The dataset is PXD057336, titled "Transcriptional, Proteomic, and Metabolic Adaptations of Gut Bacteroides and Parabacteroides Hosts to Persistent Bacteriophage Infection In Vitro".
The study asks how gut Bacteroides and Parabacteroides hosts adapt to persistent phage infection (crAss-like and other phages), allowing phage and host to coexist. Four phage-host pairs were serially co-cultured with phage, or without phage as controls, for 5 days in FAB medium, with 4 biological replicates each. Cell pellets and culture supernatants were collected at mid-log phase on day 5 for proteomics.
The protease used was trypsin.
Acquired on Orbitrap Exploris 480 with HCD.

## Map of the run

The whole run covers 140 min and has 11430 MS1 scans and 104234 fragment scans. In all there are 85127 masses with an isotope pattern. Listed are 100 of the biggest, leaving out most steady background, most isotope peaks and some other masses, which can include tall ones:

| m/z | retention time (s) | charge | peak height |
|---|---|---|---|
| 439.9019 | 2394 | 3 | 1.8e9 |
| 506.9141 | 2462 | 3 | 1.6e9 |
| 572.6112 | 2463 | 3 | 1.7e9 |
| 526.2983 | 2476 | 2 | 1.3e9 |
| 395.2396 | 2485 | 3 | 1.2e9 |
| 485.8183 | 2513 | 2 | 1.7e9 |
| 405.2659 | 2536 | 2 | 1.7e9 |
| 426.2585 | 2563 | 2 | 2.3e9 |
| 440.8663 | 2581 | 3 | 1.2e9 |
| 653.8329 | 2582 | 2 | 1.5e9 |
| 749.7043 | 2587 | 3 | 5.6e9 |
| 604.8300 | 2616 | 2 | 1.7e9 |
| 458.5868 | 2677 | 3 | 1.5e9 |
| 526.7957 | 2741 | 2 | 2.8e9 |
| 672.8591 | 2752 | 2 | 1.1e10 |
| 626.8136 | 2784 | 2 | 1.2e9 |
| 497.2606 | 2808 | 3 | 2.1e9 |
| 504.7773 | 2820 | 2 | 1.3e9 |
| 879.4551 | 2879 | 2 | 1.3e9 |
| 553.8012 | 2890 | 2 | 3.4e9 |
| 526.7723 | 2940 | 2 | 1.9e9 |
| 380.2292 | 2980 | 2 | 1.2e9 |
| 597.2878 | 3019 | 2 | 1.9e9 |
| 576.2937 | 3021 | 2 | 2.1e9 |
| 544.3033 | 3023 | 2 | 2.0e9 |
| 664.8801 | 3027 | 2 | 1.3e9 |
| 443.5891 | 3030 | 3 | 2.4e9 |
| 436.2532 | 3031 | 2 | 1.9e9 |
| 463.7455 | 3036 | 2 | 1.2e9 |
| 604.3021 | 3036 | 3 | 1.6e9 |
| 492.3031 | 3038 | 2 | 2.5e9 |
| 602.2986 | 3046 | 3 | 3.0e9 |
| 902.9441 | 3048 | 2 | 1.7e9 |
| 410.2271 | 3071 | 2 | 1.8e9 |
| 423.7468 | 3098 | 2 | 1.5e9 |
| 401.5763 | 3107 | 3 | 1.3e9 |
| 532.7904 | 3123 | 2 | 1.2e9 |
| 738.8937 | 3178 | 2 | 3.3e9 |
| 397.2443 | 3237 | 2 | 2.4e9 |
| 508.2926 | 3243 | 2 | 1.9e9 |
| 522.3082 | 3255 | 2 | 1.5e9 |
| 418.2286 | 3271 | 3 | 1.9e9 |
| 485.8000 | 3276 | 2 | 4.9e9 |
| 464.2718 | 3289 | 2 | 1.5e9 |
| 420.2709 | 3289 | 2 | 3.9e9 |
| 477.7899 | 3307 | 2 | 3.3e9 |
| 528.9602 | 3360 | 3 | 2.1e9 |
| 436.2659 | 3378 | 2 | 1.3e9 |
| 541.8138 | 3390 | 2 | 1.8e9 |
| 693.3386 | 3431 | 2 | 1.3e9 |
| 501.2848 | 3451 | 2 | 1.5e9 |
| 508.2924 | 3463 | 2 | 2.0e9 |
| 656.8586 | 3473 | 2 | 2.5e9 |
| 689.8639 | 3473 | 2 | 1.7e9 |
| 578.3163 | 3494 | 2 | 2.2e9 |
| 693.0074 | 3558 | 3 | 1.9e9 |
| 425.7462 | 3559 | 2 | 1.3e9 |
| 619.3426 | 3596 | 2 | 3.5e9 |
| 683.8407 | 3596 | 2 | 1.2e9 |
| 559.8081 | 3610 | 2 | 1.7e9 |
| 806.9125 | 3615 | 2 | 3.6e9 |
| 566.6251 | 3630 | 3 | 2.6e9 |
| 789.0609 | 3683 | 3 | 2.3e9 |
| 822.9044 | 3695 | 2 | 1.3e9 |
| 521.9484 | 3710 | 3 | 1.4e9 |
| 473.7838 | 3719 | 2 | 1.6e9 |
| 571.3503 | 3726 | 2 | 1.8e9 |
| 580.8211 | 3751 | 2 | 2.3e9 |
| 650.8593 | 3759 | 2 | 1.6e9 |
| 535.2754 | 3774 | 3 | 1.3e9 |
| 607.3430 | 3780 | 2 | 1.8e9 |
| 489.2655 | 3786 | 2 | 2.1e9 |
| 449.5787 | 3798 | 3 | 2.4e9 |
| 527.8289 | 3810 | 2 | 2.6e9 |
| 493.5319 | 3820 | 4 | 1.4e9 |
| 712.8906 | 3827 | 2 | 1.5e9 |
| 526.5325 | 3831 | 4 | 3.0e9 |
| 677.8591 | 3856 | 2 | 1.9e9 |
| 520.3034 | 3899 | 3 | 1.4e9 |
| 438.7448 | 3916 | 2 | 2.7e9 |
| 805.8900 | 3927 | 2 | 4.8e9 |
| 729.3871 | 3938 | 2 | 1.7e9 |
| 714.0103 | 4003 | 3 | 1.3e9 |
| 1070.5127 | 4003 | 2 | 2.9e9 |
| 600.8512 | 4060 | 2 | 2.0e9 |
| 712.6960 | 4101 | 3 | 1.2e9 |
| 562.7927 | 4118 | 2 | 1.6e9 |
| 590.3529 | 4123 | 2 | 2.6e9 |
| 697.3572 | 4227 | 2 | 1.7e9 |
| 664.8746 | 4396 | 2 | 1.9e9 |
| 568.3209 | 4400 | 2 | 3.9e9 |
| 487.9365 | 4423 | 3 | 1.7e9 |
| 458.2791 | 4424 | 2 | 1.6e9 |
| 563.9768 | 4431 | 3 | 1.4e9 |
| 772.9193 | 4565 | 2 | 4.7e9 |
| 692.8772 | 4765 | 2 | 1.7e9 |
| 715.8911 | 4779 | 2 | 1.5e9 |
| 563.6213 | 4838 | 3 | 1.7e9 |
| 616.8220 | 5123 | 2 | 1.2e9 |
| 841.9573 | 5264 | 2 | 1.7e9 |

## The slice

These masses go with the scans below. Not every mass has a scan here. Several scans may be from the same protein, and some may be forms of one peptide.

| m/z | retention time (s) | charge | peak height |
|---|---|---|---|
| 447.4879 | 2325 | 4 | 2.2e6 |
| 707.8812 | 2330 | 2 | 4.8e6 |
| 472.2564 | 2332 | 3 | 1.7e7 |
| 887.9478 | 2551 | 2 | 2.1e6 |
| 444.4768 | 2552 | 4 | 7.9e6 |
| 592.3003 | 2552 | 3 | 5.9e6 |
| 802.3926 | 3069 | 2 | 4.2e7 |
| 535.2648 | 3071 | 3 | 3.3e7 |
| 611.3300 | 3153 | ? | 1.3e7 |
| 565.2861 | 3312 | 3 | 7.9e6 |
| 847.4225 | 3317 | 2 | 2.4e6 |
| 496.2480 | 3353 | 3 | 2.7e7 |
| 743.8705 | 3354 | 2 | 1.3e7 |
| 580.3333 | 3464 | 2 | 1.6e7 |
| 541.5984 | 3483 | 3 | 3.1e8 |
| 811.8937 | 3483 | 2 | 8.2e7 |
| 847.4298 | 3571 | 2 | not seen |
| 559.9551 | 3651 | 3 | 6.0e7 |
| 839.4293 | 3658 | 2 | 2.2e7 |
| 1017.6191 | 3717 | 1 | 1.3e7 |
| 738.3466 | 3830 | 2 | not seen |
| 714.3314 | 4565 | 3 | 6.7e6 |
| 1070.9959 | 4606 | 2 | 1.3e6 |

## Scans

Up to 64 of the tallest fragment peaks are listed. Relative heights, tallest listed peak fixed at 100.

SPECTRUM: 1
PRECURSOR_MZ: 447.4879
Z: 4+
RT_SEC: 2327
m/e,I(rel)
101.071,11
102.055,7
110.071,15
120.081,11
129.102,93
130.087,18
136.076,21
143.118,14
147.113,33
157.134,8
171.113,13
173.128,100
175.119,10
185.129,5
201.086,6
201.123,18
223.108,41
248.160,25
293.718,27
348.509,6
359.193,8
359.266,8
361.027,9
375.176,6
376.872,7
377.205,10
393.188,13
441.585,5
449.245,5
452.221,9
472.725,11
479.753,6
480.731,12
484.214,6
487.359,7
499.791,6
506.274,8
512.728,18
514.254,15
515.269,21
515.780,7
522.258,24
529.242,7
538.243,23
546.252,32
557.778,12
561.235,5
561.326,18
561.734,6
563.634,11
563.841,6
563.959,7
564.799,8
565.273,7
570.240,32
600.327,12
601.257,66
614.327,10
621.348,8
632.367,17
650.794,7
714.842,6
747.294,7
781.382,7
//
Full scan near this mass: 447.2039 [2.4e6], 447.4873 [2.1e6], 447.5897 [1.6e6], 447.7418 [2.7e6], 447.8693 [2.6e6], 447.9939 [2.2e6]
Leading candidate: TDRSDRPEEDVKIVK (90%)
Protein: Peptidyl-prolyl cis-trans isomerase (DWX27_10740, A0AAQ0LNY1, Bacteroides intestinalis)
Peak identities: immonium E = 102.055 | y1-H2O = 129.102 | y1-NH3 = 130.087 | y1 = 147.113 | y5++ = 293.718 | y3 = 359.266 | y4 = 487.359 | b10++ = 601.257 | b11++ = 650.794 | b12++ = 714.842

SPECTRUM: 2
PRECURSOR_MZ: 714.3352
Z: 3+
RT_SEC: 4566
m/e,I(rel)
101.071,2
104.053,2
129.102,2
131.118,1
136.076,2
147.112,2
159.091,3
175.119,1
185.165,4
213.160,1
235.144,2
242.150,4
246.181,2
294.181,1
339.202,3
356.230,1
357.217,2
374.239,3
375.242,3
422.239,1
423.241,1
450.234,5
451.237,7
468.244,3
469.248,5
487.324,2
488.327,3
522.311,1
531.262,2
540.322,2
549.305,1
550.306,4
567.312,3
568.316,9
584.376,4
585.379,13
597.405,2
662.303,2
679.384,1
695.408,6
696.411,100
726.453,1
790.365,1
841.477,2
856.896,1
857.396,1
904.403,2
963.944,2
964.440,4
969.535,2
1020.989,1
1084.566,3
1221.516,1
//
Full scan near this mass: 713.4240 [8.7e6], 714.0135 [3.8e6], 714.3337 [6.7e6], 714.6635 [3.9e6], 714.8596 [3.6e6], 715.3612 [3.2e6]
Leading candidate: VYNDTTLLGMENQMNQNR (90%)
Protein: Peptidyl-prolyl cis-trans isomerase (DWX27_10740, A0AAQ0LNY1, Bacteroides intestinalis)
Peak identities: immonium Q = 101.071 | immonium M = 104.053 | immonium Y = 136.076 | y1 = 175.119 | a2 = 235.144 | y4 = 531.262 | y5 = 662.303 | y6 = 790.365 | y7 = 904.403 | y10 = 1221.516

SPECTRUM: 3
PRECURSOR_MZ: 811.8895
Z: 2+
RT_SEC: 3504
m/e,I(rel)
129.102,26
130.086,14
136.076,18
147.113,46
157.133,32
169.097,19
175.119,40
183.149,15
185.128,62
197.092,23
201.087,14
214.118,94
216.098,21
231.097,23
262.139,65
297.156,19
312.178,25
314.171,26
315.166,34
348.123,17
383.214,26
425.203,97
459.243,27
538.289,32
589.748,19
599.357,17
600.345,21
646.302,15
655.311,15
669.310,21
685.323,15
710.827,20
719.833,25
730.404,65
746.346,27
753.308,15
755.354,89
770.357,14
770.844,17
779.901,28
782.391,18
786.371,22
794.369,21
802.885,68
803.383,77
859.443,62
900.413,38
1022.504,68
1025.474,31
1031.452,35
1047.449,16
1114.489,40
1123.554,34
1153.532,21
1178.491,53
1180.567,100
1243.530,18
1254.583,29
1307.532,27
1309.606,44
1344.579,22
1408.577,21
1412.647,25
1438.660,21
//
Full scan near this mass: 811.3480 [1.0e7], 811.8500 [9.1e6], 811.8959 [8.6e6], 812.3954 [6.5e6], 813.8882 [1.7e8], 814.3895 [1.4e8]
Leading candidate: LAEEGTYEGTLFHR (90%)
Protein: Peptidyl-prolyl cis-trans isomerase (DWX27_10740, A0AAQ0LNY1, Bacteroides intestinalis)
Peak identities: immonium Y = 136.076 | a2 = 157.133 | y1 = 175.119 | b2 = 185.128 | internal-AE = 201.087 | y2 = 312.178 | b3 = 314.171 | b4-H2O = 425.203 | y3 = 459.243 | y11-H2O++ = 646.302 | y11++ = 655.311 | y12-H2O++ = 710.827 | y12++ = 719.833 | y6 = 730.404 | y13++ = 755.354 | p-H2O++ = 802.885 | p-NH3++ = 803.383 | y7 = 859.443 | y8 = 1022.504 | y9 = 1123.554 | y10 = 1180.567 | y11 = 1309.606 | y12 = 1438.660
Further peaks fit a co-eluting peptide: VNTEM[+15.9949]MNTM[+15.9949]IYDK (2+, m/z 811.35): y1 = 147.113 | b2 = 214.118 | y2 = 262.139 | b3 = 315.166 | y4 = 538.289 | y5 = 685.323 | y6 = 786.371 | y7 = 900.413 | y8 = 1031.452 | y9 = 1178.491 | y10 = 1307.532 | y11 = 1408.577

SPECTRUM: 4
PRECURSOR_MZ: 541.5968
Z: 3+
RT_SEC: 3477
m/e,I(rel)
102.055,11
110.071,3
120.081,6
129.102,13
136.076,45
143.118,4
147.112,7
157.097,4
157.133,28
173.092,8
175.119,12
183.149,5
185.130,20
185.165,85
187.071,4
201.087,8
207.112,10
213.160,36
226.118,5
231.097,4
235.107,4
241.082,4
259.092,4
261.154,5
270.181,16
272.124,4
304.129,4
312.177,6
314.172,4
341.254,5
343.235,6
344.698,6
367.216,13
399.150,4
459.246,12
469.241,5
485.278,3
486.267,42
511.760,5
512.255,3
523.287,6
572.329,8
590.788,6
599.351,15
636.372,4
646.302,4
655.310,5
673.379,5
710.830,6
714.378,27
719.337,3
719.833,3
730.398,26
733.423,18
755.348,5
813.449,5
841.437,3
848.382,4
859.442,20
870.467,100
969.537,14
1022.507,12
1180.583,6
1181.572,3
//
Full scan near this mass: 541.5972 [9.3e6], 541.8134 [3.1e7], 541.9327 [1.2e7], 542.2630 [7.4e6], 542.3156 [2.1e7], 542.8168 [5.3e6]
Same neutral mass as scan 3, in a different charge state and at about the same time. Recurring here: scan 3's y3, y6, y7, y8, y10, y11++, y12++ and y13++.
Leading candidate: LAEEGTYEGTLFHR (99%)
Protein: Peptidyl-prolyl cis-trans isomerase (DWX27_10740, A0AAQ0LNY1, Bacteroides intestinalis)
Peak identities: immonium E = 102.055 | immonium H = 110.071 | immonium F = 120.081 | immonium Y = 136.076 | a2 = 157.133 | y1 = 175.119 | b2 = 185.130 | y2 = 312.177 | b3 = 314.172 | y3 = 459.246 | y8++ = 511.760 | y4 = 572.329 | y10++ = 590.788 | y11-H2O++ = 646.302 | y11++ = 655.310 | y5 = 673.379 | y12-H2O++ = 710.830 | y12++ = 719.833 | y6 = 730.398 | y13++ = 755.348 | y7-H2O = 841.437 | y7 = 859.442 | y8 = 1022.507 | y10 = 1180.583
Further peaks fit a co-eluting peptide: IVGVDLPQNK (2+, m/z 541.81): y1 = 147.112 | b2 = 213.160 | y2 = 261.154 | b3 = 270.181 | y4 = 486.267 | y5 = 599.351 | y6 = 714.378 | y7 = 813.449 | y8 = 870.467 | y9 = 969.537

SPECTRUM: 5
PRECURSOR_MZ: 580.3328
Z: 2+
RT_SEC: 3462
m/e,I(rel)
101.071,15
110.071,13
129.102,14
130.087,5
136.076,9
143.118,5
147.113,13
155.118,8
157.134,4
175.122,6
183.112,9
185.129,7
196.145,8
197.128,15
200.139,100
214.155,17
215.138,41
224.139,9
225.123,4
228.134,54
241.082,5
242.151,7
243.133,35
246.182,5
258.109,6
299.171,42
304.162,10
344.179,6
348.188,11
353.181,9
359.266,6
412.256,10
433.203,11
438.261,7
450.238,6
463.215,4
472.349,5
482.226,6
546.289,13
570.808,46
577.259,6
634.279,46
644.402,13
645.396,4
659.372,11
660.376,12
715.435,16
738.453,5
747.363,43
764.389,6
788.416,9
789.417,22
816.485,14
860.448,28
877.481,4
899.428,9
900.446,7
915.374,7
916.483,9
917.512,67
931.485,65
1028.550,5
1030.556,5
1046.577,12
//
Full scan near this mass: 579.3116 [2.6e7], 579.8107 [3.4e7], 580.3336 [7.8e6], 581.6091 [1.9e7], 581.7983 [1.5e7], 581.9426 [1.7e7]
Leading candidate: IETTAGDIIVK (99%)
Protein: Peptidyl-prolyl cis-trans isomerase (DWX27_10740, A0AAQ0LNY1, Bacteroides intestinalis)
Peak identities: y1-H2O = 129.102 | y1-NH3 = 130.087 | y1 = 147.113 | a2 = 215.138 | b2-H2O = 225.123 | b2 = 243.133 | y2 = 246.182 | b3 = 344.179 | y3 = 359.266 | y4 = 472.349 | y6 = 644.402 | y7 = 715.435 | y8 = 816.485 | y10-H2O = 1028.550 | y10 = 1046.577
Further peaks fit a co-eluting peptide: NIALLGNDGSGK (2+, m/z 579.81): b2 = 228.134 | b3 = 299.171 | y4 = 348.188 | b4 = 412.256 | y5 = 463.215 | y6 = 577.259 | y7 = 634.279 | y8 = 747.363 | y9 = 860.448 | y10 = 931.485

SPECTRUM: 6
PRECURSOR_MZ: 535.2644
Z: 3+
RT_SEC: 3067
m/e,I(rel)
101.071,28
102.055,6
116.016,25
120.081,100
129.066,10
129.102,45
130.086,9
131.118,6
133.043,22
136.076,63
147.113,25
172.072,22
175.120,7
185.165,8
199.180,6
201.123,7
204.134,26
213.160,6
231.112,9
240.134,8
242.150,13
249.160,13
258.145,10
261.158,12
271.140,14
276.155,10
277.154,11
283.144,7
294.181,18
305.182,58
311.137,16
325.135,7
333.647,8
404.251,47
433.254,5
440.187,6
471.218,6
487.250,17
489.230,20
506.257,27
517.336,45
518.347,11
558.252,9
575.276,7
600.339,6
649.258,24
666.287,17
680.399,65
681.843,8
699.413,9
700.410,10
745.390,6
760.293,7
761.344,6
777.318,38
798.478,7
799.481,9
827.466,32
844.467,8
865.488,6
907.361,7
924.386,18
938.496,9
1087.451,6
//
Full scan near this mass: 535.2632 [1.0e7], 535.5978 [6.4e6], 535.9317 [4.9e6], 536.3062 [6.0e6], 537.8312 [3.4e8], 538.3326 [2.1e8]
Leading candidate: KESSGC[+57.0215]QFYIVTGK (99%)
Protein: Peptidyl-prolyl cis-trans isomerase (DWX27_10740, A0AAQ0LNY1, Bacteroides intestinalis)
Peak identities: immonium Q = 101.071 | immonium E = 102.055 | immonium F = 120.081 | y1-H2O = 129.102 | y1-NH3 = 130.086 | immonium C(cam) = 133.043 | immonium Y = 136.076 | y1 = 147.113 | internal-IV-CO = 185.165 | internal-VT = 201.123 | y2 = 204.134 | internal-IV = 213.160 | b2-H2O = 240.134 | internal-YI-CO = 249.160 | b2 = 258.145 | internal-YI = 277.154 | internal-FY-CO = 283.144 | y3 = 305.182 | internal-FY = 311.137 | b6++ = 325.135 | y4 = 404.251 | b5-H2O = 471.218 | b5 = 489.230 | y5 = 517.336 | b6 = 649.258 | y6 = 680.399 | b7-NH3 = 760.293 | b7 = 777.318 | y7 = 827.466 | b8-NH3 = 907.361 | b8 = 924.386 | y8-NH3 = 938.496 | b9 = 1087.451

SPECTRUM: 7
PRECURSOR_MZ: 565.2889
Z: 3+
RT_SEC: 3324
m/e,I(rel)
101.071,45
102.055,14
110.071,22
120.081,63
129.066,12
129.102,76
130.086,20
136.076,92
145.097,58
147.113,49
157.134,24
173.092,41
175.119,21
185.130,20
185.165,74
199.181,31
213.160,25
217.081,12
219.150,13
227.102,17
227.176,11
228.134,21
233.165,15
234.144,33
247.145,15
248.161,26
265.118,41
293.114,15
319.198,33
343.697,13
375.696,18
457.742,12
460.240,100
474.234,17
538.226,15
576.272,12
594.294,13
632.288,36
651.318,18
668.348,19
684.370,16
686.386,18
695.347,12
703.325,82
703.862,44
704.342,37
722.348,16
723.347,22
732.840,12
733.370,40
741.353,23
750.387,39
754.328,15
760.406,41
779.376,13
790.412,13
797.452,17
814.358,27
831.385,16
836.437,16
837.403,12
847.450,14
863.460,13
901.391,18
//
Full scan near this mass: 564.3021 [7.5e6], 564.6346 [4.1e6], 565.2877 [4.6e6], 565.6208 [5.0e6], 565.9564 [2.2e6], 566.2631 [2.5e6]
Leading candidate: VIKDFM[+15.9949]IQAGDPESK (99%)
Protein: Peptidyl-prolyl cis-trans isomerase (DWX27_10740, A0AAQ0LNY1, Bacteroides intestinalis)
Peak identities: immonium Q = 101.071 | immonium E = 102.055 | immonium F = 120.081 | internal-AG = 129.066 | y1-H2O = 129.102 | y1-NH3 = 130.086 | y1 = 147.113 | y3-H2O++ = 173.092 | a2 = 185.165 | b2 = 213.160 | internal-ES = 217.081 | internal-PE = 227.102 | y2 = 234.144 | b6++ = 375.696 | y4 = 460.240 | y6 = 632.288 | b6-CH4SO = 686.386 | y7 = 703.325 | b13-NH3++ = 722.348 | y13-NH3++ = 732.840 | y13++ = 741.353 | b6 = 750.387 | y8-NH3 = 814.358 | y8 = 831.385

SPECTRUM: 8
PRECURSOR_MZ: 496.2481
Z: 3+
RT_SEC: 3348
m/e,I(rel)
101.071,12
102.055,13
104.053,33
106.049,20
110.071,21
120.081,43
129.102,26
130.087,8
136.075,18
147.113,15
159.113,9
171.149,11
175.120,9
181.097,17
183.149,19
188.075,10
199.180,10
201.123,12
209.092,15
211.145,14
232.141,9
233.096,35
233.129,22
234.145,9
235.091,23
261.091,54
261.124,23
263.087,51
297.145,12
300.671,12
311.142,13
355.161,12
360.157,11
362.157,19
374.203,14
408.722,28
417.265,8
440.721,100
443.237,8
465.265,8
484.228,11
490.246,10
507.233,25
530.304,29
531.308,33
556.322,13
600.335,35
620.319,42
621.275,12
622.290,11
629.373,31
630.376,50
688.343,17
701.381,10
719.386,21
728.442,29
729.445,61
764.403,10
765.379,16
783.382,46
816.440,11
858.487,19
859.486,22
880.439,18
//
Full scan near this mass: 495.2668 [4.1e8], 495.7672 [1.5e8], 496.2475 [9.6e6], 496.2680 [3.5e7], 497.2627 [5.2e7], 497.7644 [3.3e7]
Leading candidate: QPEFHFTPEQVK (90%)
Protein: Peptidyl-prolyl cis-trans isomerase (DWX27_10740, A0AAQ0LNY1, Bacteroides intestinalis)
Peak identities: a1 = 101.071 | immonium E = 102.055 | immonium H = 110.071 | immonium F = 120.081 | y1-H2O = 129.102 | y1-NH3 = 130.087 | y1 = 147.113 | b2-NH3 = 209.092 | y5++ = 300.671 | b5-H2O++ = 311.142 | b3 = 355.161 | p-H2O+++ = 490.246 | y5 = 600.335 | y6 = 701.381
Further peaks fit a co-eluting peptide: MEVVNALGR (2+, m/z 494.77): y1 = 175.120 | y2 = 232.141 | b2 = 261.091 | b3 = 360.157 | y5 = 530.304 | y6 = 629.373 | y7 = 728.442

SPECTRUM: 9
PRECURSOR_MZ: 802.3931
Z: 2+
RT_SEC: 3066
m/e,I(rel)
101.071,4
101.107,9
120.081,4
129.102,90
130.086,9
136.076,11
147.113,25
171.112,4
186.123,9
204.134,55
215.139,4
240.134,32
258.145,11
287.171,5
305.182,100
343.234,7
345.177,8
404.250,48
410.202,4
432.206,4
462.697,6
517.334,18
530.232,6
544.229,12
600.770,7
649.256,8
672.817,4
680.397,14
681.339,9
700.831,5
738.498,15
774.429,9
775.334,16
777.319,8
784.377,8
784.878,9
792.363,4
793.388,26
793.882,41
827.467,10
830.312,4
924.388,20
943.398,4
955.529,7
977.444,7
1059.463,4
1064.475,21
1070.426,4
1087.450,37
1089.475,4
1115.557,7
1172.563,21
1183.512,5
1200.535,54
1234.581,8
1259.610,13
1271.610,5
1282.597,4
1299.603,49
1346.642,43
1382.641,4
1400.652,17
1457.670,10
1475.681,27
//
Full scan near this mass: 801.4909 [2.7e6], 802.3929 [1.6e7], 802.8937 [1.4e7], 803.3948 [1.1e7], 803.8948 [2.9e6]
Same neutral mass as scan 6, in a different charge state and at about the same time. Shared peaks include that scan's b9, y1, y2, y3, y4, y5, y6 and y7.
Leading candidate: KESSGC[+57.0215]QFYIVTGK (99%)
Protein: Peptidyl-prolyl cis-trans isomerase (DWX27_10740, A0AAQ0LNY1, Bacteroides intestinalis)
Peak identities: immonium Q = 101.071 | a1 = 101.107 | immonium F = 120.081 | y1-H2O = 129.102 | y1-NH3 = 130.086 | immonium Y = 136.076 | y1 = 147.113 | y2-H2O = 186.123 | y2 = 204.134 | b2-H2O = 240.134 | b2 = 258.145 | y3-H2O = 287.171 | y3 = 305.182 | b3 = 345.177 | y4 = 404.250 | b4 = 432.206 | b8++ = 462.697 | y5 = 517.334 | b9++ = 544.229 | b10++ = 600.770 | b6 = 649.256 | y6 = 680.397 | b12++ = 700.831 | b7 = 777.319 | p-H2O++ = 793.388 | p-NH3++ = 793.882 | y7 = 827.467 | b8 = 924.388 | y8 = 955.529 | b9-NH3 = 1070.426 | b9 = 1087.450 | y9 = 1115.557 | b10-NH3 = 1183.512 | b10 = 1200.535 | y11 = 1259.610 | a11 = 1271.610 | b11 = 1299.603 | y12 = 1346.642 | b12-H2O = 1382.641 | b12 = 1400.652 | b13 = 1457.670 | y13 = 1475.681
Further peaks fit a co-eluting peptide: EIQGISGQYDNQPR (2+, m/z 802.89): y6 = 792.363 | y8 = 977.444 | y9 = 1064.475 | y11 = 1234.581

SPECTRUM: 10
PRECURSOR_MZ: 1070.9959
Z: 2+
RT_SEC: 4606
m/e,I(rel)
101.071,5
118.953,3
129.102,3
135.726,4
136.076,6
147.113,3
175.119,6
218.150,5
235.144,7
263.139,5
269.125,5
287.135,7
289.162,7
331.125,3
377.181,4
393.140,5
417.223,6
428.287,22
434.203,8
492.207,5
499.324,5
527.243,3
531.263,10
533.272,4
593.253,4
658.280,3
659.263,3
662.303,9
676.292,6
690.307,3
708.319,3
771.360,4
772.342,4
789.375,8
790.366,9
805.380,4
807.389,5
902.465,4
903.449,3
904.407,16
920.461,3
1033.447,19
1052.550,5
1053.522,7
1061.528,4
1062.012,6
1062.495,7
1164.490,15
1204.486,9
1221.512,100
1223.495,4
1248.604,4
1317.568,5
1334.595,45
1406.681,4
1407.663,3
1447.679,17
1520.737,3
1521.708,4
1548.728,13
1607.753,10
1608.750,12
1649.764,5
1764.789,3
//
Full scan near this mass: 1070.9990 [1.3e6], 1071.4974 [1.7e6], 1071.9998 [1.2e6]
Same neutral mass as scan 2, at another charge. Shared peaks include scan 2's y1, y4, y5, y6, y7 and y10.
Leading candidate: VYNDTTLLGMENQMNQNR (99%)
Protein: Peptidyl-prolyl cis-trans isomerase (DWX27_10740, A0AAQ0LNY1, Bacteroides intestinalis)
Peak identities: immonium Q = 101.071 | immonium Y = 136.076 | y1 = 175.119 | a2 = 235.144 | b2 = 263.139 | y2 = 289.162 | internal-NDT = 331.125 | b3 = 377.181 | internal-YND = 393.140 | y3 = 417.223 | b4 = 492.207 | y4 = 531.263 | b5 = 593.253 | y5 = 662.303 | b6-H2O = 676.292 | b7-H2O = 789.375 | y6 = 790.366 | b7 = 807.389 | b8-H2O = 902.465 | b8-NH3 = 903.449 | y7 = 904.407 | y8 = 1033.447 | y9 = 1164.490 | y10-NH3 = 1204.486 | y10 = 1221.512 | y11-NH3 = 1317.568 | y11 = 1334.595 | y12 = 1447.679 | y13 = 1548.728 | y14 = 1649.764 | y15 = 1764.789

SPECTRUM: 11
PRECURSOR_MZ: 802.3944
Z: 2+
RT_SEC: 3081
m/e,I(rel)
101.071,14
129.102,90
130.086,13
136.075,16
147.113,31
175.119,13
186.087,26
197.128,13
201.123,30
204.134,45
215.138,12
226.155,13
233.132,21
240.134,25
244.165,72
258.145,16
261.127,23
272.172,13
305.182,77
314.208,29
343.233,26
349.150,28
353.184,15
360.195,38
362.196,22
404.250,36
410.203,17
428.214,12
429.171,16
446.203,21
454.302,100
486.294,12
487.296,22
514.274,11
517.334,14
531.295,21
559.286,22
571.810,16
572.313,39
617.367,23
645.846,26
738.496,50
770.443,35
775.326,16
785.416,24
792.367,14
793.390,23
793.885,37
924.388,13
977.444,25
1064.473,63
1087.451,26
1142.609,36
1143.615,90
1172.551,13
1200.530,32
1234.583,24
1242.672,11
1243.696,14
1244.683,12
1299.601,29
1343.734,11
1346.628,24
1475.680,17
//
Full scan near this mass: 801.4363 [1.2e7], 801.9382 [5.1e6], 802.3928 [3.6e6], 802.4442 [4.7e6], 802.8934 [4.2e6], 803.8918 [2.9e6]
Same precursor as scan 9 and at about the same time. Shared peaks include that scan's b11, y1, y2, y3, y4, y5, y12 and y13.
Leading candidate: KESSGC[+57.0215]QFYIVTGK (99%)
Protein: Peptidyl-prolyl cis-trans isomerase (DWX27_10740, A0AAQ0LNY1, Bacteroides intestinalis)
Peak identities: immonium Q = 101.071 | y1-H2O = 129.102 | y1-NH3 = 130.086 | immonium Y = 136.075 | y1 = 147.113 | y2 = 204.134 | b2-H2O = 240.134 | b2 = 258.145 | y3 = 305.182 | internal-IVT = 314.208 | y4 = 404.250 | y5 = 517.334 | p-H2O++ = 793.390 | p-NH3++ = 793.885 | b8 = 924.388 | b9 = 1087.451 | b10 = 1200.530 | b11 = 1299.601 | y12 = 1346.628 | y13 = 1475.680
Further peaks fit a co-eluting peptide: EIQGISGQYDNQPR (2+, m/z 802.89): y1 = 175.119 | y2 = 272.172 | b4 = 428.214 | y4 = 514.274 | y6 = 792.367 | y8 = 977.444 | y9 = 1064.473 | y11 = 1234.583

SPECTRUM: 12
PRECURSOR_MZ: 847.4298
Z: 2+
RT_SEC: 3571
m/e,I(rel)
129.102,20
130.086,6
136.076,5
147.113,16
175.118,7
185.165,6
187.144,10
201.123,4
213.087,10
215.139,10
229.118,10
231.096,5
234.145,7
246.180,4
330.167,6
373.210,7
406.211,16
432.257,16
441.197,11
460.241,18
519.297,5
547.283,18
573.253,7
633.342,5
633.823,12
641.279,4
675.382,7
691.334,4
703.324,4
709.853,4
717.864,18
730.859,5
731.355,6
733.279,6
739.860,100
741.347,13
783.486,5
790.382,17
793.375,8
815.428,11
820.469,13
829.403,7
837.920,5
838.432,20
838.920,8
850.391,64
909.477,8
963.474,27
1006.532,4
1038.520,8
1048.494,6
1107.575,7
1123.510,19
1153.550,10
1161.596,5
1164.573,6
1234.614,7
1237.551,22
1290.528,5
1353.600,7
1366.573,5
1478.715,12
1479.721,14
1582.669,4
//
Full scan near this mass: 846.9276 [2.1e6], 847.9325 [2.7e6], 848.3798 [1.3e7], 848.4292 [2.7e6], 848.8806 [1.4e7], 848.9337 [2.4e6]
Same neutral mass as scan 7, at another charge, but 4 min later. The peaks in common include that scan's y1, y2, y4, y7 and y13++.
Leading candidate: VIKDFM[+15.9949]IQAGDPESK (90%)
Protein: Peptidyl-prolyl cis-trans isomerase (DWX27_10740, A0AAQ0LNY1, Bacteroides intestinalis)
Peak identities: y1-H2O = 129.102 | y1-NH3 = 130.086 | y1 = 147.113 | a2 = 185.165 | y2 = 234.145 | y4 = 460.241 | y7 = 703.324 | b13++ = 730.859 | b13++ isotope = 731.355 | y13++ = 741.347 | p-CH4SO++ = 815.428 | p-NH3++ = 838.920 | b11 = 1234.614 | y12 = 1353.600
Further peaks fit a co-eluting peptide: IDTENC[+57.0215]IGC[+57.0215]NIC[+57.0215]VK (2+, m/z 848.38): b2 = 229.118 | y2 = 246.180 | b3 = 330.167 | y3 = 406.211 | y4 = 519.297 | b5 = 573.253 | y5 = 633.342 | b6 = 733.279 | y6 = 793.375 | y7 = 850.391 | y8 = 963.474 | y9 = 1123.510 | y10 = 1237.551 | y13 = 1582.669

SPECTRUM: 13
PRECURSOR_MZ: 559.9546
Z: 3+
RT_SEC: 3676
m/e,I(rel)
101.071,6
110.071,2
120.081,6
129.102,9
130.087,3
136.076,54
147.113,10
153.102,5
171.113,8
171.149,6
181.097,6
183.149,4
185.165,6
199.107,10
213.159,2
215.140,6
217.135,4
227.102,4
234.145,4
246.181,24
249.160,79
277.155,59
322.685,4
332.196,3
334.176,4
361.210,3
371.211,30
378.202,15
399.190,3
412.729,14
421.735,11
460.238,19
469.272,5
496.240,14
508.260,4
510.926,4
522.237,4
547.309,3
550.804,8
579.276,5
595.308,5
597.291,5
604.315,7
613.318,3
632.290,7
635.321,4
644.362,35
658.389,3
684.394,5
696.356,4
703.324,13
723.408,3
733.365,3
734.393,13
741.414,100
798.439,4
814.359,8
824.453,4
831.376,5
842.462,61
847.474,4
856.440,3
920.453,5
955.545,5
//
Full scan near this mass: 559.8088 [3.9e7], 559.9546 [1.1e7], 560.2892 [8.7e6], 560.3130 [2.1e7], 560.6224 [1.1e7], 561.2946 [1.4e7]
Against scan 7, the neutral mass is about 16.00 Da lighter. Recurring here: scan 7's b2, y1, y2, y4, y6, y7 and y8. Shifted by that mass, divided by the ion's charge: that scan's b6 to 734.393, y13++ to 733.365.
Leading candidate: VIKDFMIQAGDPESK (90%)
Protein: Peptidyl-prolyl cis-trans isomerase (DWX27_10740, A0AAQ0LNY1, Bacteroides intestinalis)
Peak identities: immonium Q = 101.071 | immonium F = 120.081 | y1-H2O = 129.102 | y1-NH3 = 130.087 | y1 = 147.113 | a2 = 185.165 | b2 = 213.159 | y2 = 234.145 | y4 = 460.238 | y6 = 632.290 | y7 = 703.324 | y13++ = 733.365 | b6 = 734.393 | y8-NH3 = 814.359 | y8 = 831.376 | b7 = 847.474
Further peaks fit a co-eluting peptide: YLTPPSVDVK (2+, m/z 559.81): y2 = 246.181 | b2 = 277.155 | y3 = 361.210 | b3 = 378.202 | y5 = 547.309 | y6 = 644.362 | y7 = 741.414 | y8 = 842.462 | y9 = 955.545

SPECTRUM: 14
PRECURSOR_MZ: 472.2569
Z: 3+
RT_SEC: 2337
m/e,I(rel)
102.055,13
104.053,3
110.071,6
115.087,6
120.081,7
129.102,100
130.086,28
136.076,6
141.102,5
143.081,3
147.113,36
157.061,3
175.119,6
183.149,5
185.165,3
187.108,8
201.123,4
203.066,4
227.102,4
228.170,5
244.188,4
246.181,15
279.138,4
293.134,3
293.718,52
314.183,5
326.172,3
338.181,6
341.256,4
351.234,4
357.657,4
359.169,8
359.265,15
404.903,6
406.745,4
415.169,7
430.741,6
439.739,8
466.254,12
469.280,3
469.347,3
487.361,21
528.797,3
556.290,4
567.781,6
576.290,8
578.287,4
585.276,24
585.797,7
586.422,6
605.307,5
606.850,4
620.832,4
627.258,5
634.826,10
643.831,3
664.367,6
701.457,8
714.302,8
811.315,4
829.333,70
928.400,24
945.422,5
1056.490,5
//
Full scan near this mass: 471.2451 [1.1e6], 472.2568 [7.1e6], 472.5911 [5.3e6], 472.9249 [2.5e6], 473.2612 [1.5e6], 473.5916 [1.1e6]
Compared with scan 1, this peptide measures about 372.17 Da lighter. The peaks in common include scan 1's y1, y3, y4 and y5++. Moved by the same mass, divided by the ion's charge: that scan's b10++ to 415.169 (b7++ here).
Leading candidate: SDRPEEDVKIVK (99%)
Protein: Peptidyl-prolyl cis-trans isomerase (DWX27_10740, A0AAQ0LNY1, Bacteroides intestinalis)
Peak identities: immonium E = 102.055 | y1-H2O = 129.102 | y1-NH3 = 130.086 | y1 = 147.113 | b2 = 203.066 | internal-PE = 227.102 | y2-H2O = 228.170 | y4++ = 244.188 | y2 = 246.181 | b5++ = 293.134 | y5++ = 293.718 | y3-H2O = 341.256 | y6++ = 351.234 | b6++ = 357.657 | b3 = 359.169 | y3 = 359.265 | y10+++ = 404.903 | y7-H2O++ = 406.745 | b7++ = 415.169 | p-H2O+++ = 466.254 | y4-H2O = 469.347 | y4 = 487.361 | y9++ = 528.797 | b10-H2O++ = 576.290 | y5 = 586.422 | y10++ = 606.850 | b11++ = 634.826 | y11++ = 664.367 | y6 = 701.457 | b6 = 714.302 | b7-H2O = 811.315 | b7 = 829.333 | b8 = 928.400 | b9 = 1056.490

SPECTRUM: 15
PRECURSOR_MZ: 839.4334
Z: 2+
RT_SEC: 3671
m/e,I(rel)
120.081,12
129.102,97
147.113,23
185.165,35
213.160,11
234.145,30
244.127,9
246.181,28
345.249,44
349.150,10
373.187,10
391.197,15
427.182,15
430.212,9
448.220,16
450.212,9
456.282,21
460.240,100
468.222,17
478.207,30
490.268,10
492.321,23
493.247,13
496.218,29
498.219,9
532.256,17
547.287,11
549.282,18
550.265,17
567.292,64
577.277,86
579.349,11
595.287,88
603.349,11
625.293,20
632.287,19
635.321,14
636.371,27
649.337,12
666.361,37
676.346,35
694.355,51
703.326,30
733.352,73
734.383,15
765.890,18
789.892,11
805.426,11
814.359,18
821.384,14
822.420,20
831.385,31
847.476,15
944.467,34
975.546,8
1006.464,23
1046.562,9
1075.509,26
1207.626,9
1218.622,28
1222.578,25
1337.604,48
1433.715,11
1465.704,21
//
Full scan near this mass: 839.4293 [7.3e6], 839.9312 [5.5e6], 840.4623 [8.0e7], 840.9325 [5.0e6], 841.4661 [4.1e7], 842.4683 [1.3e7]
The same neutral mass as scan 13, in a different charge state and at about the same time. Recurring here: that scan's b7, y1, y2, y4, y6, y7, y8 and y13++.
Leading candidate: VIKDFMIQAGDPESK (99%)
Protein: Peptidyl-prolyl cis-trans isomerase (DWX27_10740, A0AAQ0LNY1, Bacteroides intestinalis)
Peak identities: immonium F = 120.081 | y1-H2O = 129.102 | y1 = 147.113 | a2 = 185.165 | b2 = 213.160 | y2 = 234.145 | internal-KD = 244.127 | internal-MIQ = 373.187 | internal-KDF = 391.197 | b4 = 456.282 | y4 = 460.240 | b5 = 603.349 | y6 = 632.287 | b12-H2O++ = 649.337 | y7 = 703.326 | y13++ = 733.352 | b6 = 734.383 | y14++ = 789.892 | y8-NH3 = 814.359 | y8 = 831.385 | b7 = 847.476 | y9 = 944.467 | b9 = 1046.562 | y10 = 1075.509 | b11 = 1218.622 | y11 = 1222.578 | y12 = 1337.604 | y13 = 1465.704

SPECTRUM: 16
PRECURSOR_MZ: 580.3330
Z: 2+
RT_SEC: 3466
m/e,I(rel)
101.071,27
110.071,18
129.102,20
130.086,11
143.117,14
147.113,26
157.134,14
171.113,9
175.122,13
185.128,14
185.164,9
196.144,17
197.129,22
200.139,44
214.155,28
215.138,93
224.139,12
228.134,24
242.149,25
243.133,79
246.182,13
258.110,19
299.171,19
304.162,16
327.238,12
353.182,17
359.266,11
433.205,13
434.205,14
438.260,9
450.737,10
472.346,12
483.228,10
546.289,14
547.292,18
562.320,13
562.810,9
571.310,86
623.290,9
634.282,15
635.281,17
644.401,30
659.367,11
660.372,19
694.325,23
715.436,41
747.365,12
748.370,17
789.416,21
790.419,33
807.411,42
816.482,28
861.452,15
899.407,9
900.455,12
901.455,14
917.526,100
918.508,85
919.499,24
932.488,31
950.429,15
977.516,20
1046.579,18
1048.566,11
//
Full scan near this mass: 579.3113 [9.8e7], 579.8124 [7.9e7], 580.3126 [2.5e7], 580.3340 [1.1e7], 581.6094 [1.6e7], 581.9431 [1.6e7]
Same precursor as scan 5 and at about the same time. Shared peaks include scan 5's y1, y2, y3, y4, y6, y7, y8 and y10.
Leading candidate: IETTAGDIIVK (99%)
Protein: Peptidyl-prolyl cis-trans isomerase (DWX27_10740, A0AAQ0LNY1, Bacteroides intestinalis)
Peak identities: y1-H2O = 129.102 | y1-NH3 = 130.086 | y1 = 147.113 | a2 = 215.138 | b2 = 243.133 | y2 = 246.182 | y3 = 359.266 | y4 = 472.346 | y6 = 644.401 | y7 = 715.436 | y8 = 816.482 | y9 = 917.526 | y10 = 1046.579

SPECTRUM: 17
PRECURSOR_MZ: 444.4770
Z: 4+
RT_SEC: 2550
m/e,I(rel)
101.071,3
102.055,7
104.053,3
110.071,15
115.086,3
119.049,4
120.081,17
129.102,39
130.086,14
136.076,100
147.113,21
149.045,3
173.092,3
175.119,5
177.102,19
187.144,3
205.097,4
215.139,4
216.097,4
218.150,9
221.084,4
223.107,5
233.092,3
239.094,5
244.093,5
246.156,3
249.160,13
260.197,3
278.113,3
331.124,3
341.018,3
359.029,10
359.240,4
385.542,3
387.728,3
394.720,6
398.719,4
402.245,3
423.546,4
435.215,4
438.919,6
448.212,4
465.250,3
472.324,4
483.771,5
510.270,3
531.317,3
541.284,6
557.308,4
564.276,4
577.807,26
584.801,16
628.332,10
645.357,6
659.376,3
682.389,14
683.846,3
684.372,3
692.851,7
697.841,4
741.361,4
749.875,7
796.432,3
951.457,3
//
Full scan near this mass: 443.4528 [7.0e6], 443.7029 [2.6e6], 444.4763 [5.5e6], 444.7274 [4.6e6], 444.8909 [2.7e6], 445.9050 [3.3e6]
Leading candidate: LYNETPQHRDNFIK (99%)
Protein: Peptidyl-prolyl cis-trans isomerase (DWX27_10740, A0AAQ0LNY1, Bacteroides intestinalis)
Peak identities: immonium Q = 101.071 | immonium E = 102.055 | immonium H = 110.071 | immonium F = 120.081 | y1-H2O = 129.102 | y1-NH3 = 130.086 | immonium Y = 136.076 | y1 = 147.113 | internal-NE-CO = 216.097 | internal-NE = 244.093 | a2 = 249.160 | y2 = 260.197 | internal-YN = 278.113 | y9+++ = 385.542 | y7++ = 465.250 | y9++ = 577.807 | y10++ = 628.332 | y11-H2O++ = 683.846 | y11++ = 692.851 | y12-NH3++ = 741.361 | y12++ = 749.875

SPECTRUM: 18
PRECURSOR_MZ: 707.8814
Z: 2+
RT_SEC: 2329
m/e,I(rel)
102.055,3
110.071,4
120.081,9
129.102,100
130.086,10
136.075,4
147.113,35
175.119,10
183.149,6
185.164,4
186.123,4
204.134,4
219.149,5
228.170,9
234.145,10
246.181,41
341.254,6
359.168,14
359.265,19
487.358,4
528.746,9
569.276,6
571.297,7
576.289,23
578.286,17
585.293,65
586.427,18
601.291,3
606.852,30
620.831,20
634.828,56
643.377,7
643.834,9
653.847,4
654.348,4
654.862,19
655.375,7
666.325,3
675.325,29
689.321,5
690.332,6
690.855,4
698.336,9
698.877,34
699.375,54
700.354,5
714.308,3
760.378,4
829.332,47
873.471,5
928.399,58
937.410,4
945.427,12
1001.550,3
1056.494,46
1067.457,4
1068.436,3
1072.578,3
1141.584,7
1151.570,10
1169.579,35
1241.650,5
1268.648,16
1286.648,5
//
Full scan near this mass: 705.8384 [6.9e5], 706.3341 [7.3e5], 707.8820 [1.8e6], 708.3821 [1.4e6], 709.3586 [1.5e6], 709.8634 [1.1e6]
The same neutral mass as scan 14, at another charge and at about the same time. Recurring here: that scan's b9, b11++, y1, y2, y3, y4, y5 and y10++.
Leading candidate: SDRPEEDVKIVK (99%)
Protein: Peptidyl-prolyl cis-trans isomerase (DWX27_10740, A0AAQ0LNY1, Bacteroides intestinalis)
Peak identities: immonium E = 102.055 | y1-H2O = 129.102 | y1-NH3 = 130.086 | y1 = 147.113 | y2-H2O = 228.170 | y2 = 246.181 | y3-H2O = 341.254 | b3 = 359.168 | y3 = 359.265 | y4 = 487.358 | b9++ = 528.746 | b10-H2O++ = 576.289 | b10++ = 585.293 | y5 = 586.427 | y10++ = 606.852 | b11++ = 634.828 | internal-PEEDVK = 698.336 | p-H2O++ = 698.877 | p-H2O++ isotope = 699.375 | b6 = 714.308 | b7 = 829.332 | b8 = 928.399 | b9 = 1056.494 | a10 = 1141.584 | b10-H2O = 1151.570 | b10 = 1169.579 | b11 = 1268.648

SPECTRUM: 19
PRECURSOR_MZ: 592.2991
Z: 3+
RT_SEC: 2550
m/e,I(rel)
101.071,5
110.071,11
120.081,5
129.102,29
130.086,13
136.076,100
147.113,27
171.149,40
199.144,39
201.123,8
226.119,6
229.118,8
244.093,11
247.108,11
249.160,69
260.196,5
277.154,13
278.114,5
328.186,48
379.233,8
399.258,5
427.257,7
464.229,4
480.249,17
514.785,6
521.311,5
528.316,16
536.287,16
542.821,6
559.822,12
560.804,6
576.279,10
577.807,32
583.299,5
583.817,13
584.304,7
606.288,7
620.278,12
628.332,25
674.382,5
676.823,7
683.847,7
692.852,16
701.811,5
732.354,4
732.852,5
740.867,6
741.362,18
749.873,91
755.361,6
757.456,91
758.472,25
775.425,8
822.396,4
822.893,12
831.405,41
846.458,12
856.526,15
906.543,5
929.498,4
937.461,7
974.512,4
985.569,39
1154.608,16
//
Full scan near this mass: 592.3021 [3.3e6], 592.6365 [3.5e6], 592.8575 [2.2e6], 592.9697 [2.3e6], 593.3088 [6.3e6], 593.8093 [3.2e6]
Same neutral mass as scan 17, at another charge and at about the same time. Shared peaks include scan 17's y1, y2, y9++, y10++, y11++ and y12++.
Leading candidate: LYNETPQHRDNFIK (99%)
Protein: Peptidyl-prolyl cis-trans isomerase (DWX27_10740, A0AAQ0LNY1, Bacteroides intestinalis)
Peak identities: immonium Q = 101.071 | immonium H = 110.071 | immonium F = 120.081 | y1-H2O = 129.102 | y1-NH3 = 130.086 | immonium Y = 136.076 | y1 = 147.113 | internal-PQ = 226.119 | internal-NE = 244.093 | a2 = 249.160 | y2 = 260.196 | b2 = 277.154 | internal-YN = 278.114 | y4 = 521.311 | y9++ = 577.807 | y10++ = 628.332 | y11-H2O++ = 683.847 | y11++ = 692.852 | y12-H2O++ = 740.867 | y12-NH3++ = 741.362 | y12++ = 749.873 | y13-H2O++ = 822.396 | y13-NH3++ = 822.893 | y13++ = 831.405 | y7 = 929.498 | y9 = 1154.608
Further peaks fit a co-eluting peptide: VVEVPASNLKK (2+, m/z 592.36): b2 = 199.144 | b3 = 328.186 | b4 = 427.257 | y7 = 757.456 | y8 = 856.526 | y9 = 985.569

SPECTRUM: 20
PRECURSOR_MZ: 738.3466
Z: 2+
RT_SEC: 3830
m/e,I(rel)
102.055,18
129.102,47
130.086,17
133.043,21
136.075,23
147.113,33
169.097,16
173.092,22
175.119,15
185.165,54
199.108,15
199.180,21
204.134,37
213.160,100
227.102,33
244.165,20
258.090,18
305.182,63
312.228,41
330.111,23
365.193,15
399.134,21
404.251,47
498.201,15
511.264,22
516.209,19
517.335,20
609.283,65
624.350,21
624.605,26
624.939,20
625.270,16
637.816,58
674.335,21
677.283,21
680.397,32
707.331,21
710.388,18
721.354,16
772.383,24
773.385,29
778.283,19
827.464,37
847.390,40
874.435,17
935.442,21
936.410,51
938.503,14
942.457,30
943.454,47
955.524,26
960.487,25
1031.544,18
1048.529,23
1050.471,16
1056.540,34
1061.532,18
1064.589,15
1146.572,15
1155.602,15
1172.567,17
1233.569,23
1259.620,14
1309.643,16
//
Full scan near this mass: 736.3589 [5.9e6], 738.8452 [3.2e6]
Compared with scan 6, the neutral mass is about 128.09 Da lighter. Recurring here: scan 6's y1, y2, y3, y4, y5, y6 and y7.
Leading candidate: ESSGC[+57.0215]QFYIVTGK (99%)
Protein: Peptidyl-prolyl cis-trans isomerase (DWX27_10740, A0AAQ0LNY1, Bacteroides intestinalis)
Peak identities: a1 = 102.055 | y1-H2O = 129.102 | y1-NH3 = 130.086 | immonium C(cam) = 133.043 | immonium Y = 136.075 | y1 = 147.113 | y2 = 204.134 | y3 = 305.182 | y4 = 404.251 | y5 = 517.335 | y6 = 680.397 | b7-H2O = 778.283 | y7 = 827.464 | y8-NH3 = 938.503 | y8 = 955.524 | y10 = 1172.567

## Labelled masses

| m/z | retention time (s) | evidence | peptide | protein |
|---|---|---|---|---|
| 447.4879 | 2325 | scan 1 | TDRSDRPEEDVKIVK | Peptidyl-prolyl cis-trans isomerase (A0AAQ0LNY1) |
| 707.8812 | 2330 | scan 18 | SDRPEEDVKIVK | Peptidyl-prolyl cis-trans isomerase (A0AAQ0LNY1) |
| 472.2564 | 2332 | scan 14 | SDRPEEDVKIVK | Peptidyl-prolyl cis-trans isomerase (A0AAQ0LNY1) |
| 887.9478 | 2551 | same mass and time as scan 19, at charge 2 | LYNETPQHRDNFIK | Peptidyl-prolyl cis-trans isomerase (A0AAQ0LNY1) |
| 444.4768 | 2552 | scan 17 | LYNETPQHRDNFIK | Peptidyl-prolyl cis-trans isomerase (A0AAQ0LNY1) |
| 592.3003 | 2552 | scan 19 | LYNETPQHRDNFIK | Peptidyl-prolyl cis-trans isomerase (A0AAQ0LNY1) |
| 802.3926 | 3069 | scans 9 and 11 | KESSGC[+57.0215]QFYIVTGK | Peptidyl-prolyl cis-trans isomerase (A0AAQ0LNY1) |
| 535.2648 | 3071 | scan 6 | KESSGC[+57.0215]QFYIVTGK | Peptidyl-prolyl cis-trans isomerase (A0AAQ0LNY1) |
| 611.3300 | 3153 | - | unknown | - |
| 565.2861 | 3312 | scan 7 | VIKDFM[+15.9949]IQAGDPESK | Peptidyl-prolyl cis-trans isomerase (A0AAQ0LNY1) |
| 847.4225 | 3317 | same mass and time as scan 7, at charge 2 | VIKDFM[+15.9949]IQAGDPESK | Peptidyl-prolyl cis-trans isomerase (A0AAQ0LNY1) |
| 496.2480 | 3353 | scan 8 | QPEFHFTPEQVK | Peptidyl-prolyl cis-trans isomerase (A0AAQ0LNY1) |
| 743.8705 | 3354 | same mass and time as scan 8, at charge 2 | QPEFHFTPEQVK | Peptidyl-prolyl cis-trans isomerase (A0AAQ0LNY1) |
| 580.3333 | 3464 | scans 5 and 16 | IETTAGDIIVK | Peptidyl-prolyl cis-trans isomerase (A0AAQ0LNY1) |
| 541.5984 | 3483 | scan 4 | LAEEGTYEGTLFHR | Peptidyl-prolyl cis-trans isomerase (A0AAQ0LNY1) |
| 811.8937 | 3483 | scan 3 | LAEEGTYEGTLFHR | Peptidyl-prolyl cis-trans isomerase (A0AAQ0LNY1) |
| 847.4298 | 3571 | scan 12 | VIKDFM[+15.9949]IQAGDPESK | Peptidyl-prolyl cis-trans isomerase (A0AAQ0LNY1) |
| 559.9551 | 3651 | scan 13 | VIKDFMIQAGDPESK | Peptidyl-prolyl cis-trans isomerase (A0AAQ0LNY1) |
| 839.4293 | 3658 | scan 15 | VIKDFMIQAGDPESK | Peptidyl-prolyl cis-trans isomerase (A0AAQ0LNY1) |
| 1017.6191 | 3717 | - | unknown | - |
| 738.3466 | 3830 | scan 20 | ESSGC[+57.0215]QFYIVTGK | Peptidyl-prolyl cis-trans isomerase (A0AAQ0LNY1) |
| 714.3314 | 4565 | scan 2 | VYNDTTLLGMENQMNQNR | Peptidyl-prolyl cis-trans isomerase (A0AAQ0LNY1) |
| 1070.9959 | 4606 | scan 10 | VYNDTTLLGMENQMNQNR | Peptidyl-prolyl cis-trans isomerase (A0AAQ0LNY1) |

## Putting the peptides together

- Scans 1, 2, 3, 4, 5, 6, 7, 8, 9, 10, 11, 12, 13, 14, 15, 16, 17, 18, 19 and 20: 10 peptides of Peptidyl-prolyl cis-trans isomerase (DWX27_10740, A0AAQ0LNY1, Bacteroides intestinalis). These scans cover residues 37-90, 136-167, 213-224 and 260-274 of its 279 residues.